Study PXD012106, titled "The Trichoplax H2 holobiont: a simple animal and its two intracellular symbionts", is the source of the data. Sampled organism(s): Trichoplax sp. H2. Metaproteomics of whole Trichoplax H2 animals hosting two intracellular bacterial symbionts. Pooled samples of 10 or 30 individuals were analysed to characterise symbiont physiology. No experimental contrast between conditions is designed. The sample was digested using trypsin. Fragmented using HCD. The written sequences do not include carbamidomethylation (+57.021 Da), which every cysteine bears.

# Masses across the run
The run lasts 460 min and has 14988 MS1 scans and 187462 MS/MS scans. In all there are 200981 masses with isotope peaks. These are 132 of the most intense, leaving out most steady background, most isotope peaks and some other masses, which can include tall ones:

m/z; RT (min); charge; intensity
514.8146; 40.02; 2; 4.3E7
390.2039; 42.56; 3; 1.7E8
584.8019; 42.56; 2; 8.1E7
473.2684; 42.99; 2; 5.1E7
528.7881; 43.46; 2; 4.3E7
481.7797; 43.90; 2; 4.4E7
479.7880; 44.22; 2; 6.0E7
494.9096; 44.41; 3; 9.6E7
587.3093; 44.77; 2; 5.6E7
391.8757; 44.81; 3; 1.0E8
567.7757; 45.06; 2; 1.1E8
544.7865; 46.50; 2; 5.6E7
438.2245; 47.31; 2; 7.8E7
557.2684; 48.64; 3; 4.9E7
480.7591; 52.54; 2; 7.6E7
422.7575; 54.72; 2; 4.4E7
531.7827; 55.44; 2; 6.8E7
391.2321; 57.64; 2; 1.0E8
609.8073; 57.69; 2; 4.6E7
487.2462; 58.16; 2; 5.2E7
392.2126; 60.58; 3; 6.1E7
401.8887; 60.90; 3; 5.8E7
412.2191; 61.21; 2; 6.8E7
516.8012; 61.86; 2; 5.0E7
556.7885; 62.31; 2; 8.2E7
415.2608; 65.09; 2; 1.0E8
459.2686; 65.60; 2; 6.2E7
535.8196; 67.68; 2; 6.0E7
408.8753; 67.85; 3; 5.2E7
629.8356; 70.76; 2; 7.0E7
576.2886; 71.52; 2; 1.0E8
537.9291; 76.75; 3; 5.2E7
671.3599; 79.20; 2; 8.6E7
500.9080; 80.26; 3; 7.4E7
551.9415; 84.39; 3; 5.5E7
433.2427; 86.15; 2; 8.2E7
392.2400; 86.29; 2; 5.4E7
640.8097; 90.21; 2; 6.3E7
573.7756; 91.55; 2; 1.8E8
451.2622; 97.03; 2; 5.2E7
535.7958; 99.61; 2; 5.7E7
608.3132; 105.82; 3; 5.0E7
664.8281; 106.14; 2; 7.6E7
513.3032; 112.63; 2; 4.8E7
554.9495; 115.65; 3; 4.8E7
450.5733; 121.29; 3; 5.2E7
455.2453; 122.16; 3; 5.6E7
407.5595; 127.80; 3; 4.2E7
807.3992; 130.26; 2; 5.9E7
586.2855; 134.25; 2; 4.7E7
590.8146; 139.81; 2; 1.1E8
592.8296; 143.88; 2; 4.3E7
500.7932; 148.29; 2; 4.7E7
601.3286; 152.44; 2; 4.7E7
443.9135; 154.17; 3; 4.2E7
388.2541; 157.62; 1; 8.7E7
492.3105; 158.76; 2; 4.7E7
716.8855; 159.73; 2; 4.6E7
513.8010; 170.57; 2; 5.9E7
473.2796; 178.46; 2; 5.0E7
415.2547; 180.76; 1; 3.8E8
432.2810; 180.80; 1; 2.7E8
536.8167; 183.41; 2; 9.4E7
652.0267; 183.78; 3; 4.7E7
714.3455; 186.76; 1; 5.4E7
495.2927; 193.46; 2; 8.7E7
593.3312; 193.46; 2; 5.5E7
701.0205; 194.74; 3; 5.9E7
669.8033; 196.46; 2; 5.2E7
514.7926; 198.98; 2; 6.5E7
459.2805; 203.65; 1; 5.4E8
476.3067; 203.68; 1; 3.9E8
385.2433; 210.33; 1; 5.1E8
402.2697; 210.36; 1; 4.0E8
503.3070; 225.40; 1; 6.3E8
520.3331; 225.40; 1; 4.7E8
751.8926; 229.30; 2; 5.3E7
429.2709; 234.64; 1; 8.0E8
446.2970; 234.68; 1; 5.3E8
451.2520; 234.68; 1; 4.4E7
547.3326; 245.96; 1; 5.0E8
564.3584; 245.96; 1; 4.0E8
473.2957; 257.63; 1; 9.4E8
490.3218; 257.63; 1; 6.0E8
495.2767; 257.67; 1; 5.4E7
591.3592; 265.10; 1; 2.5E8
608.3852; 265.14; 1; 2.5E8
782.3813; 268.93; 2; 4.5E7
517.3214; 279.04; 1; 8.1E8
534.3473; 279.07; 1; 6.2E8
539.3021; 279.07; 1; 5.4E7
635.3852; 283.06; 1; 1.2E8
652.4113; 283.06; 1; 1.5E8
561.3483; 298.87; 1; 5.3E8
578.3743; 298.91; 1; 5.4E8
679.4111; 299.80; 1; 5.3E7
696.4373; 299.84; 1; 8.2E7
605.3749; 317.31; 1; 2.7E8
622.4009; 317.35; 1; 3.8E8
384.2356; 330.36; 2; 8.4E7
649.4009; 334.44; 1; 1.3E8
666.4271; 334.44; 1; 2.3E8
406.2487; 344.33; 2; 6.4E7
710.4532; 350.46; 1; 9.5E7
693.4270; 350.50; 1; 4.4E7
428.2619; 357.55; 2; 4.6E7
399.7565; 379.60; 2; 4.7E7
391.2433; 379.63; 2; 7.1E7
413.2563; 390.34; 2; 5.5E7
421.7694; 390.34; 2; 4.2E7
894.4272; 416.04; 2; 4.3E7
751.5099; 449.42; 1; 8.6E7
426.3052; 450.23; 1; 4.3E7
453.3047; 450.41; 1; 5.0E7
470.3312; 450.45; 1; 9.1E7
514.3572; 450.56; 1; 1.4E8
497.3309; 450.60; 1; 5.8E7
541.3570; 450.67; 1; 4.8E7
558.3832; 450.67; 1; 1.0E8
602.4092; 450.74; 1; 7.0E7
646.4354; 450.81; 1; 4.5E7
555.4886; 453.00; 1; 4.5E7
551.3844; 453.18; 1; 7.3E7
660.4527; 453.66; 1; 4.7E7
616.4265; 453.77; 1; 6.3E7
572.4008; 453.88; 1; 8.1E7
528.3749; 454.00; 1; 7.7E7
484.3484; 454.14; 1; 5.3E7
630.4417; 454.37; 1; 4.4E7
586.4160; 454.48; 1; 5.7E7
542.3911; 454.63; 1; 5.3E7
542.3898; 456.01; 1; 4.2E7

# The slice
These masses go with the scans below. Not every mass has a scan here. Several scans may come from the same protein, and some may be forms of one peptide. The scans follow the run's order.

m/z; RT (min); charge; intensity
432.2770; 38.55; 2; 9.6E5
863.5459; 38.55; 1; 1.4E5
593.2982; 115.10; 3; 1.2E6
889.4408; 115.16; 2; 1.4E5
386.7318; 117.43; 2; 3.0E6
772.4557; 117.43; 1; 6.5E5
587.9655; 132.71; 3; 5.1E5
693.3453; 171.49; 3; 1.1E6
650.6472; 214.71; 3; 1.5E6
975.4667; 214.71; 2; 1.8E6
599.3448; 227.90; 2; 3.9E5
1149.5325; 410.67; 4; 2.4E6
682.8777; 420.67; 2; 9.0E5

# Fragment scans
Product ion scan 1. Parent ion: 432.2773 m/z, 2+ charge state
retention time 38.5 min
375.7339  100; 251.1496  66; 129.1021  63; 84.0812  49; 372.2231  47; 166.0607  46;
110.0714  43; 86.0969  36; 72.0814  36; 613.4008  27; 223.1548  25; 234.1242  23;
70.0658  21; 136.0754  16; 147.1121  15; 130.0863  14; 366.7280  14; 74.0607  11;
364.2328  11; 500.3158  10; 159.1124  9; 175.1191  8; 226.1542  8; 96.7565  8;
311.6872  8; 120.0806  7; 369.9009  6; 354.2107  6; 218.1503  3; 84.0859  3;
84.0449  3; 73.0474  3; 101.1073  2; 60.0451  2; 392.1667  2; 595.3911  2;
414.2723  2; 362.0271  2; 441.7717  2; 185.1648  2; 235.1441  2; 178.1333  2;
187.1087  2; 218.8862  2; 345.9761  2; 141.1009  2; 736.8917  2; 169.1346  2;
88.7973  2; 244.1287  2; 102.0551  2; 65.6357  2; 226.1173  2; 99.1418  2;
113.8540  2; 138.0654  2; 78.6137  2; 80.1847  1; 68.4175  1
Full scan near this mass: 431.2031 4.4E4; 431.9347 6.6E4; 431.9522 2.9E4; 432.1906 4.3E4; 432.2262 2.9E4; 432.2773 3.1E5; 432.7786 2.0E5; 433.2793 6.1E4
Proposed peptide: IHIKPGAK
Confidence: 99%
Source protein: rRNA 2'-O-methyltransferase fibrillarin (TRIADDRAFT_64190, B3S5V8, Trichoplax adhaerens)
Marked peaks: imm. P = 70.0658, imm. K-NH3 = 84.0812, imm. L/I = 86.0969, imm. K = 101.1073, imm. H = 110.0714, y1-H2O = 129.1021, y1-NH3 = 130.0863, y1 = 147.1121, y2 = 218.1503, a2 = 223.1548, internal PGA = 226.1173, internal KP = 226.1542, b2 = 251.1496, y4-H2O = 354.2107, b3 = 364.2328, y4 = 372.2231, y7^2+ = 375.7339, y5 = 500.3158, y6 = 613.4008

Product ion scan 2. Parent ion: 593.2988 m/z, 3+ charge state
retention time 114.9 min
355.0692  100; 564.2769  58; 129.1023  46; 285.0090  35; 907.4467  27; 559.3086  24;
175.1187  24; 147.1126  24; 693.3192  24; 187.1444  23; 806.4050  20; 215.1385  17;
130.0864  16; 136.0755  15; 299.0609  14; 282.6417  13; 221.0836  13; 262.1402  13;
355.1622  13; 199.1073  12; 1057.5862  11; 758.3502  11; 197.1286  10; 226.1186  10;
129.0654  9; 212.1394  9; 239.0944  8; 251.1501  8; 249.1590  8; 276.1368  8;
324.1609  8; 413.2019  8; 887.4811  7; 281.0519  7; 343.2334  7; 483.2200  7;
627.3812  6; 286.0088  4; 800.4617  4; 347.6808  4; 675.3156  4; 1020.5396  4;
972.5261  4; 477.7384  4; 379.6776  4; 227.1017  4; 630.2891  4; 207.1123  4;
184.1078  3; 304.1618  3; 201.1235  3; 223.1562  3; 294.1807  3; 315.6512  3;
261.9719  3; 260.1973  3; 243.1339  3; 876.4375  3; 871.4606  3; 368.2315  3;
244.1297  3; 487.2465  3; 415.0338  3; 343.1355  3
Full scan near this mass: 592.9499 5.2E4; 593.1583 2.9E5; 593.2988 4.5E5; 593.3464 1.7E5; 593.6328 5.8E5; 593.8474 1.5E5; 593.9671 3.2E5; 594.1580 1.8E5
Proposed peptide: M(ox)KPQEQITLEPYER
Confidence: 99%
Source protein: rRNA 2'-O-methyltransferase fibrillarin (TRIADDRAFT_64190, B3S5V8, Trichoplax adhaerens)
Marked peaks: imm. Y = 136.0755, y1 = 175.1187, b2-CH4SO = 212.1394, b2 = 276.1368, y4^2+ = 282.6417, y2 = 304.1618, b5^2+ = 315.6512, internal PQE = 355.1622, b6^2+ = 379.6776, b8-H2O^2+ = 477.7384, internal PQEQ = 483.2200, y4 = 564.2769, b5 = 630.2891, y5-H2O = 675.3156, y5 = 693.3192, b6 = 758.3502, y6 = 806.4050, y7 = 907.4467, y8 = 1020.5396

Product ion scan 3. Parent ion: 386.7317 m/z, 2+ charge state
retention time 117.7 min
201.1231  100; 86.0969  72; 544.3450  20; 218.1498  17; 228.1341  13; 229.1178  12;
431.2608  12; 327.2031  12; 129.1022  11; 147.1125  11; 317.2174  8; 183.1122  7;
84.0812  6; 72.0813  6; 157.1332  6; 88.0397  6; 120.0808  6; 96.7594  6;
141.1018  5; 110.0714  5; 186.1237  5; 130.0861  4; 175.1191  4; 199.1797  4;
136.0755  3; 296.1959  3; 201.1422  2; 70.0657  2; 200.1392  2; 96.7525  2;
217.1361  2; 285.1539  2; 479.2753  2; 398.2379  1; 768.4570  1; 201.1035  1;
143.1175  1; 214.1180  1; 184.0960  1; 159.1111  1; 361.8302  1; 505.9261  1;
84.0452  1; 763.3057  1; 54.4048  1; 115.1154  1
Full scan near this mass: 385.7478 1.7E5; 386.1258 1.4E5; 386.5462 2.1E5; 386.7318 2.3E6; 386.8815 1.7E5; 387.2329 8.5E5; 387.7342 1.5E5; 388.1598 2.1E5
Proposed peptide: DLINVAK
Confidence: 85%
Close rivals: other (confidence 15%)
Source protein: rRNA 2'-O-methyltransferase fibrillarin (TRIADDRAFT_64190, B3S5V8, Trichoplax adhaerens)
Marked peaks: imm. V = 72.0813, imm. K-NH3 = 84.0812, imm. L/I = 86.0969, a1 = 88.0397, y1-H2O = 129.1022, y1-NH3 = 130.0861, y1 = 147.1125, internal NV-CO = 186.1237, y2-H2O = 200.1392, a2 = 201.1231, internal NV = 214.1180, y2 = 218.1498, internal IN = 228.1341, b2 = 229.1178, internal NVA = 285.1539, y3 = 317.2174, internal INV = 327.2031, internal INVA = 398.2379, y4 = 431.2608, y5 = 544.3450

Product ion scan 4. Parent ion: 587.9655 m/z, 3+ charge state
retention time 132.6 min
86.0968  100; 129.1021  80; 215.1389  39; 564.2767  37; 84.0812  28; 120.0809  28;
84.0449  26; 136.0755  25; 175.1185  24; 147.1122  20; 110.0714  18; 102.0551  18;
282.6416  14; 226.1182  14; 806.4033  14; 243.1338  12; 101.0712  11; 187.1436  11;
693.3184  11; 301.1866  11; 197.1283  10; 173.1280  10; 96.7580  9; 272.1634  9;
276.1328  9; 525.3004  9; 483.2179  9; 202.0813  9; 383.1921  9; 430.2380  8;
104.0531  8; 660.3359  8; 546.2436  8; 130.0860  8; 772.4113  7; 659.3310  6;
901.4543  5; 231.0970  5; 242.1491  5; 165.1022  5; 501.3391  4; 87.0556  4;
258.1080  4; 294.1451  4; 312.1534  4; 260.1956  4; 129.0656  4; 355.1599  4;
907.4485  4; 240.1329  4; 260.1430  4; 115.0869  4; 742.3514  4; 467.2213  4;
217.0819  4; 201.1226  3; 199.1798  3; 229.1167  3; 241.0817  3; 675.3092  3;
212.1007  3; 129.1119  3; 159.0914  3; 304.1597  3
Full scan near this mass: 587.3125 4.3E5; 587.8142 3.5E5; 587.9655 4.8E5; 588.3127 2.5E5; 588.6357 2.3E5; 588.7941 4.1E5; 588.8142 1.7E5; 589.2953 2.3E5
Against scan 2, this peptide measures about 16.00 Da lighter. Shared peaks include that scan's y1, y2, y4, y4^2+, y5, y6 and y7. Shifted by that mass: that scan's b2 to 260.1430, b6 to 742.3514.
Proposed peptide: MKPQEQITLEPYER
Confidence: 99%
Source protein: rRNA 2'-O-methyltransferase fibrillarin (TRIADDRAFT_64190, B3S5V8, Trichoplax adhaerens)
Marked peaks: imm. E-H2O = 84.0449, imm. K-NH3 = 84.0812, imm. L/I = 86.0968, imm. Q = 101.0712, imm. E = 102.0551, imm. M = 104.0531, imm. R = 129.1119, imm. Y = 136.0755, y1 = 175.1185, b2 = 260.1430, y4^2+ = 282.6416, y2 = 304.1597, internal PQE = 355.1599, y3 = 467.2213, internal PQEQ = 483.2179, y4 = 564.2767, y5-H2O = 675.3092, y5 = 693.3184, b6 = 742.3514, y6 = 806.4033, y7 = 907.4485

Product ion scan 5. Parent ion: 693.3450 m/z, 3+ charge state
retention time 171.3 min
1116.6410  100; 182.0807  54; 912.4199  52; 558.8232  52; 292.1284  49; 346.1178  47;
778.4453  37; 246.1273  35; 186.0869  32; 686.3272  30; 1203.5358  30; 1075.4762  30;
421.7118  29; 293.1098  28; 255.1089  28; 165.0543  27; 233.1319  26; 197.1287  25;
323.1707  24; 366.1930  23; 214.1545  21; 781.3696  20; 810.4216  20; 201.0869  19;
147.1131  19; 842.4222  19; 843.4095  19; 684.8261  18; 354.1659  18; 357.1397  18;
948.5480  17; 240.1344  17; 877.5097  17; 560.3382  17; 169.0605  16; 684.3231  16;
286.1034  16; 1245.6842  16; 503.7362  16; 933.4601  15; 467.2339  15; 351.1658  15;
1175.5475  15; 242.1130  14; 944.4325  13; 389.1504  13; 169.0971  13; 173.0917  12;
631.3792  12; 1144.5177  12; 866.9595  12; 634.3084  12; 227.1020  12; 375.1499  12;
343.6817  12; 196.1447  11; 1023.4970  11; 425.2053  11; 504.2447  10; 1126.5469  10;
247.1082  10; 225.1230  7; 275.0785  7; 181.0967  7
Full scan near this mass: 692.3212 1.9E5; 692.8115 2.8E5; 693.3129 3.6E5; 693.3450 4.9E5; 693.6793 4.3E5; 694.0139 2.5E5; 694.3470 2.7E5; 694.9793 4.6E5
Proposed peptide: ANCIDSTAEPAAVFAGEVKK
Confidence: 99%
Source protein: rRNA 2'-O-methyltransferase fibrillarin (TRIADDRAFT_64190, B3S5V8, Trichoplax adhaerens)
Marked peaks: y1 = 147.1131, b2-NH3 = 169.0605, b2 = 186.0869, internal PAA = 240.1344, b3 = 346.1178, internal DSTA = 375.1499, internal CID = 389.1504, y11^2+ = 558.8232, y5 = 560.3382, y6 = 631.3792, y7 = 778.4453, y16^2+ = 810.4216, y17^2+ = 866.9595, y8 = 877.5097, y9 = 948.5480, y11 = 1116.6410, y12 = 1245.6842

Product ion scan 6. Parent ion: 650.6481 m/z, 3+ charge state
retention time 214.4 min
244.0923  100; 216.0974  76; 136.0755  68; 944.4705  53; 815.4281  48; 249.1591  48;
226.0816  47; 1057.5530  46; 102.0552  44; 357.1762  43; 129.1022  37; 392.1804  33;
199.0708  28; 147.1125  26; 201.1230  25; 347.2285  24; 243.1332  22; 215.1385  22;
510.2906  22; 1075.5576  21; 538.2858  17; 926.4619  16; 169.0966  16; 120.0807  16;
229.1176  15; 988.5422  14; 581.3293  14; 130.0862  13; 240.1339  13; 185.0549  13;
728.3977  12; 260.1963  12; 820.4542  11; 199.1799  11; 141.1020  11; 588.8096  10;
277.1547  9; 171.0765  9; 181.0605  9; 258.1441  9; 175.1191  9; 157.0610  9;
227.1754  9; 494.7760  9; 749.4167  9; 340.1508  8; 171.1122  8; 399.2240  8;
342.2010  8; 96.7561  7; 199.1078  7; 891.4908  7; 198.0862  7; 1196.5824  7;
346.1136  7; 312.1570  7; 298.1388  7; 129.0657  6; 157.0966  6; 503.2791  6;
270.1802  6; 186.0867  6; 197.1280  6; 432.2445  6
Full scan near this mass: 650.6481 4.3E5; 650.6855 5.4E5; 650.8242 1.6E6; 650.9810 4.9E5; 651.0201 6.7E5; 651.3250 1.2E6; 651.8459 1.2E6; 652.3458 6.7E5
Compared with scan 5, the neutral mass is about 128.09 Da lighter. Recurring here: that scan's b2, b3 and y1. Shifted by that mass: scan 5's y5 to 432.2445 (y4 here), y6 to 503.2791 (y5 here), y8 to 749.4167 (y7 here), y9 to 820.4542 (y8 here), y11 to 988.5422 (y10 here).
Proposed peptide: ANCIDSTAEPAAVFAGEVK
Confidence: 90%
Source protein: rRNA 2'-O-methyltransferase fibrillarin (TRIADDRAFT_64190, B3S5V8, Trichoplax adhaerens)
Marked peaks: imm. E = 102.0552, imm. F = 120.0807, y1-H2O = 129.1022, y1-NH3 = 130.0862, y1 = 147.1125, b2 = 186.0867, b3 = 346.1136, y4 = 432.2445, y10^2+ = 494.7760, y5 = 503.2791, y7 = 749.4167, y8 = 820.4542, y9 = 891.4908, y10 = 988.5422
Another precursor seems to contribute: NELESFAYSLK [z=2] - b2 = 244.0923, y2 = 260.1963, y3 = 347.2285, b3 = 357.1762, y4 = 510.2906, y5 = 581.3293, y6 = 728.3977, y7 = 815.4281, y8 = 944.4705, y9 = 1057.5530

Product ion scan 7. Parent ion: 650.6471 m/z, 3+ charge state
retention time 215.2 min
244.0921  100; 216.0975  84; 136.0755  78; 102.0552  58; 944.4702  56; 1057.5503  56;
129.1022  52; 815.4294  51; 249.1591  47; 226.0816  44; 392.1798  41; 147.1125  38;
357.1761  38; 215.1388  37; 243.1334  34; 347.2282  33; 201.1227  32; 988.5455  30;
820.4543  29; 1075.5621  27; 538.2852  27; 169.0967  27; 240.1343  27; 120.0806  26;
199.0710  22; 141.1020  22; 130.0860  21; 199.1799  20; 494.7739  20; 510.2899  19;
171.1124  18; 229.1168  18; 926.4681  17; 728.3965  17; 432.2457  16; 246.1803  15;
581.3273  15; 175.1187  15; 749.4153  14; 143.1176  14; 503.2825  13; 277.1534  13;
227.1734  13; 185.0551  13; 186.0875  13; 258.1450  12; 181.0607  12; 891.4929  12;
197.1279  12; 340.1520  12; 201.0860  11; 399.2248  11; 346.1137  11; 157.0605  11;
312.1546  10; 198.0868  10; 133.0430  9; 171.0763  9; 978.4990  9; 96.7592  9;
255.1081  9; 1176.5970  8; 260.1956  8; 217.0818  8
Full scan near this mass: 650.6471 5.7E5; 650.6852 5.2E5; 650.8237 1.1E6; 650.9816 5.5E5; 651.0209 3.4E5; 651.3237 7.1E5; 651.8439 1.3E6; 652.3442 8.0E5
Same precursor as scan 6. Shared peaks include that scan's y1, y4, y5, y7, y8, y9, y10 and y10^2+.
Proposed peptide: ANCIDSTAEPAAVFAGEVK
Confidence: 99%
Source protein: rRNA 2'-O-methyltransferase fibrillarin (TRIADDRAFT_64190, B3S5V8, Trichoplax adhaerens)
Marked peaks: imm. E = 102.0552, imm. F = 120.0806, y1-H2O = 129.1022, y1-NH3 = 130.0860, imm. C(cam) = 133.0430, y1 = 147.1125, b2 = 186.0875, y2 = 246.1803, b3 = 346.1137, y4 = 432.2457, y10^2+ = 494.7739, y5 = 503.2825, y7 = 749.4153, y8 = 820.4543, y9 = 891.4929, y10 = 988.5455
Another precursor seems to contribute: NELESFAYSLK [z=2] - b2 = 244.0921, y2 = 260.1956, y3 = 347.2282, b3 = 357.1761, y4 = 510.2899, y5 = 581.3273, y6 = 728.3965, y7 = 815.4294, y8 = 944.4702, y9 = 1057.5503

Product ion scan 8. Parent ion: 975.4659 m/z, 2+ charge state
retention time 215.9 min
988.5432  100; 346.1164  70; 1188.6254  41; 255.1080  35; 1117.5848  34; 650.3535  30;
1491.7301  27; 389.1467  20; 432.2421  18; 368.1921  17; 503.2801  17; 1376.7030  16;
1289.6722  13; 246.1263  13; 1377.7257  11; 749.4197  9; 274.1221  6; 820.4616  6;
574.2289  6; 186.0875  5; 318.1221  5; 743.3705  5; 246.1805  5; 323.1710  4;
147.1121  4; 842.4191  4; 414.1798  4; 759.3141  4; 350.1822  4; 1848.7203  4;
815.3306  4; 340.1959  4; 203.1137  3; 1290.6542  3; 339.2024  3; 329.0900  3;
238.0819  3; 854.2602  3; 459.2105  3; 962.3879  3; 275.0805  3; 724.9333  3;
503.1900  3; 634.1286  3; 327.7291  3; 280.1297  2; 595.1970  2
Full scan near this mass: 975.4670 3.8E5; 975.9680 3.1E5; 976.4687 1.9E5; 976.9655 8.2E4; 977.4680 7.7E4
Same neutral mass as scan 7, at another charge. Recurring here: that scan's b3, y1, y2, y4, y5, y7, y8 and y10.
Proposed peptide: ANCIDSTAEPAAVFAGEVK
Confidence: 99%
Source protein: rRNA 2'-O-methyltransferase fibrillarin (TRIADDRAFT_64190, B3S5V8, Trichoplax adhaerens)
Marked peaks: y1 = 147.1121, b2 = 186.0875, internal CI-CO = 246.1263, y2 = 246.1805, internal CI = 274.1221, internal NC = 275.0805, a3 = 318.1221, b3-NH3 = 329.0900, internal PAAV = 339.2024, b3 = 346.1164, internal CID = 389.1467, y4 = 432.2421, internal NCID = 503.1900, y5 = 503.2801, b5 = 574.2289, y6 = 650.3535, y7 = 749.4197, b8-H2O = 815.3306, y8 = 820.4616, b9 = 962.3879, y10 = 988.5432, y11 = 1117.5848, y12 = 1188.6254, y13 = 1289.6722, y14 = 1376.7030, y15 = 1491.7301

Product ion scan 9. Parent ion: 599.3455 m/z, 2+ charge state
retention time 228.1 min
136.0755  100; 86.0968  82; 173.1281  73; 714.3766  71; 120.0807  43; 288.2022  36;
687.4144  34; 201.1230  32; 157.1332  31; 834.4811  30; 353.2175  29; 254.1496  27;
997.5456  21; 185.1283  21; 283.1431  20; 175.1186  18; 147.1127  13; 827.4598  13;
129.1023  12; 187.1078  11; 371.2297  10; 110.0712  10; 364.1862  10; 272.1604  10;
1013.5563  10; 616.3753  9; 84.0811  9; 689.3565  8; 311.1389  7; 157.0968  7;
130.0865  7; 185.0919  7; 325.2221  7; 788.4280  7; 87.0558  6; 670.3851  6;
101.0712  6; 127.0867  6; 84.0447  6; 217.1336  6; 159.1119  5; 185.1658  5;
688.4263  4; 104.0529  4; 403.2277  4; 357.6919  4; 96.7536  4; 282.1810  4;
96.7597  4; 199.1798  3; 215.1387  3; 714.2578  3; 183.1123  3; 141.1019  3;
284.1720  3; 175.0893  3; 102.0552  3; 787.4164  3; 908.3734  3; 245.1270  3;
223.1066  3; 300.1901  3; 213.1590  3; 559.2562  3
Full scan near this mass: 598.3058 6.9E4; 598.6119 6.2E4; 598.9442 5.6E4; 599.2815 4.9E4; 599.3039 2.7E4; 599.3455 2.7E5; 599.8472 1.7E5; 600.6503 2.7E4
Proposed peptide: ALSVIPVDDLR
Confidence: 99%
Source protein: Peptide-N(4)-(N-acetyl-beta-glucosaminyl)asparagine amidase (TRIADDRAFT_22754, B3RRV6, Trichoplax adhaerens)
Marked peaks: imm. L/I = 86.0968, a2 = 157.1332, y1 = 175.1186, b2 = 185.1283, b3-H2O = 254.1496, b3 = 272.1604, internal LSV-H2O = 282.1810, y2 = 288.2022, internal LSV = 300.1901, b4-H2O = 353.2175, y6^2+ = 357.6919, b4 = 371.2297, y3 = 403.2277, y6 = 714.3766, y7 = 827.4598, y9 = 1013.5563
Another precursor seems to contribute: SLYFANTLIR [z=2] - b2 = 201.1230, b3 = 364.1862, y5 = 616.3753, y6 = 687.4144, y7 = 834.4811, y8 = 997.5456

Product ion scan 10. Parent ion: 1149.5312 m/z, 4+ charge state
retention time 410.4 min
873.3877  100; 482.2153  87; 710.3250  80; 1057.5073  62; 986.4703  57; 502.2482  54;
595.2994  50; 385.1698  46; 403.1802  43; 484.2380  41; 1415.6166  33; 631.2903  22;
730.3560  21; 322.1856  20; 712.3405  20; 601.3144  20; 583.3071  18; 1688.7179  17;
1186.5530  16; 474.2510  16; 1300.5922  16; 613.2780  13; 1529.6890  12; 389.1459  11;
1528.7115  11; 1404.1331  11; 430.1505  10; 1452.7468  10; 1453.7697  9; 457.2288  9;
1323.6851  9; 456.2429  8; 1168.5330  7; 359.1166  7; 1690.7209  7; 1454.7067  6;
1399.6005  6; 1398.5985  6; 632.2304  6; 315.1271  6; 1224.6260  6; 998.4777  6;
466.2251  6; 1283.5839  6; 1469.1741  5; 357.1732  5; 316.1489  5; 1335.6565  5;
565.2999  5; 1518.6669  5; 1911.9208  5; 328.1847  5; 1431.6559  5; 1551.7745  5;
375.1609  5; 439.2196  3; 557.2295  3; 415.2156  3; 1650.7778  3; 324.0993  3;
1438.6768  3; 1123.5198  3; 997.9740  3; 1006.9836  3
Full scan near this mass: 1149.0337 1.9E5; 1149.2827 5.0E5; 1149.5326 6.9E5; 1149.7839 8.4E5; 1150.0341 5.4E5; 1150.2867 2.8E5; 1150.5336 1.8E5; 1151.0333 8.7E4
Proposed peptide: not identified

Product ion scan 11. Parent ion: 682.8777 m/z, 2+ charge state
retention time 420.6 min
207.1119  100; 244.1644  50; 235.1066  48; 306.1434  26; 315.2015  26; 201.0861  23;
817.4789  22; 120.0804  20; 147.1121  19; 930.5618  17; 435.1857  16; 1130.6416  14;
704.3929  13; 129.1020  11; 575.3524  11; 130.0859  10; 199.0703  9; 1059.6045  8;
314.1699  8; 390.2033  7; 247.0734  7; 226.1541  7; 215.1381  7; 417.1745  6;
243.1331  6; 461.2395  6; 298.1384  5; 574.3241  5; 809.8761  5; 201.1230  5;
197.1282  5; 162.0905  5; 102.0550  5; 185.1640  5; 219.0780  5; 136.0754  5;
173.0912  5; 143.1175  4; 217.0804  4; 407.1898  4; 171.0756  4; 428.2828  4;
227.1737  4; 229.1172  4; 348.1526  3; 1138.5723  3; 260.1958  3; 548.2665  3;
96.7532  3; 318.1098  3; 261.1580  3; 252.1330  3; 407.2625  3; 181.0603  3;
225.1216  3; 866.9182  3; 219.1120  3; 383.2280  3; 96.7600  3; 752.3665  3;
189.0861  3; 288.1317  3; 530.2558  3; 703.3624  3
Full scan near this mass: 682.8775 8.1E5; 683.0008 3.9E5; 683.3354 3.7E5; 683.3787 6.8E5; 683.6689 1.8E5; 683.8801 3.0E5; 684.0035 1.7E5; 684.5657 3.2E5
Proposed peptide: SFAEILEFLAPK
Confidence: 99%
Source protein: Peptide-N(4)-(N-acetyl-beta-glucosaminyl)asparagine amidase (TRIADDRAFT_22754, B3RRV6, Trichoplax adhaerens)
Marked peaks: imm. E = 102.0550, imm. F = 120.0804, y1-H2O = 129.1020, y1-NH3 = 130.0859, y1 = 147.1121, internal AE-CO = 173.0912, internal AE = 201.0861, a2 = 207.1119, internal EI-CO = 215.1381, internal FA = 219.1120, internal EI-H2O = 225.1216, y2-H2O = 226.1541, internal IL = 227.1737, b2 = 235.1066, internal EI = 243.1331, y2 = 244.1644, internal FL = 261.1580, b3-H2O = 288.1317, b3 = 306.1434, internal AEI = 314.1699, y3 = 315.2015, internal FAE = 348.1526, internal LEF = 390.2033, a4 = 407.1898, b4-H2O = 417.1745, y4 = 428.2828, b4 = 435.1857, internal FAEI = 461.2395, b5-H2O = 530.2558, b5 = 548.2665, y5 = 575.3524, y6 = 704.3929, y7 = 817.4789, y8 = 930.5618, y9 = 1059.6045, y10 = 1130.6416

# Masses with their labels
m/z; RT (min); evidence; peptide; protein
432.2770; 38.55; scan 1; IHIKPGAK; rRNA 2'-O-methyltransferase fibrillarin (B3S5V8)
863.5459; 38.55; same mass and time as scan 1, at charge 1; IHIKPGAK; rRNA 2'-O-methyltransferase fibrillarin (B3S5V8)
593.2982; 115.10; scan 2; M(ox)KPQEQITLEPYER; rRNA 2'-O-methyltransferase fibrillarin (B3S5V8)
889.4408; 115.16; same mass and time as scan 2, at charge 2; M(ox)KPQEQITLEPYER; rRNA 2'-O-methyltransferase fibrillarin (B3S5V8)
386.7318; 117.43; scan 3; DLINVAK; rRNA 2'-O-methyltransferase fibrillarin (B3S5V8)
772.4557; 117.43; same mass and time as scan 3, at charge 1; DLINVAK; rRNA 2'-O-methyltransferase fibrillarin (B3S5V8)
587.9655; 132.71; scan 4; MKPQEQITLEPYER; rRNA 2'-O-methyltransferase fibrillarin (B3S5V8)
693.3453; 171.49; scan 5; ANCIDSTAEPAAVFAGEVKK; rRNA 2'-O-methyltransferase fibrillarin (B3S5V8)
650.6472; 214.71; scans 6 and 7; ANCIDSTAEPAAVFAGEVK; rRNA 2'-O-methyltransferase fibrillarin (B3S5V8)
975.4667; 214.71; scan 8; ANCIDSTAEPAAVFAGEVK; rRNA 2'-O-methyltransferase fibrillarin (B3S5V8)
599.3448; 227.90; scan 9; ALSVIPVDDLR; Peptide-N(4)-(N-acetyl-beta-glucosaminyl)asparagine amidase (B3RRV6)
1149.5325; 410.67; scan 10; unassigned; -
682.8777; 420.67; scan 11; SFAEILEFLAPK; Peptide-N(4)-(N-acetyl-beta-glucosaminyl)asparagine amidase (B3RRV6)

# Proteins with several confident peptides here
- Scans 1, 2, 3, 4, 5, 6, 7 and 8: 5 peptides of rRNA 2'-O-methyltransferase fibrillarin (TRIADDRAFT_64190, B3S5V8, Trichoplax adhaerens). These scans cover residues 148-155, 192-198, 259-278 and 284-297 of its 312 residues.
- Scans 9 and 11: 2 peptides of Peptide-N(4)-(N-acetyl-beta-glucosaminyl)asparagine amidase (TRIADDRAFT_22754, B3RRV6, Trichoplax adhaerens). These scans cover residues 167-177 and 412-423 of its 637 residues.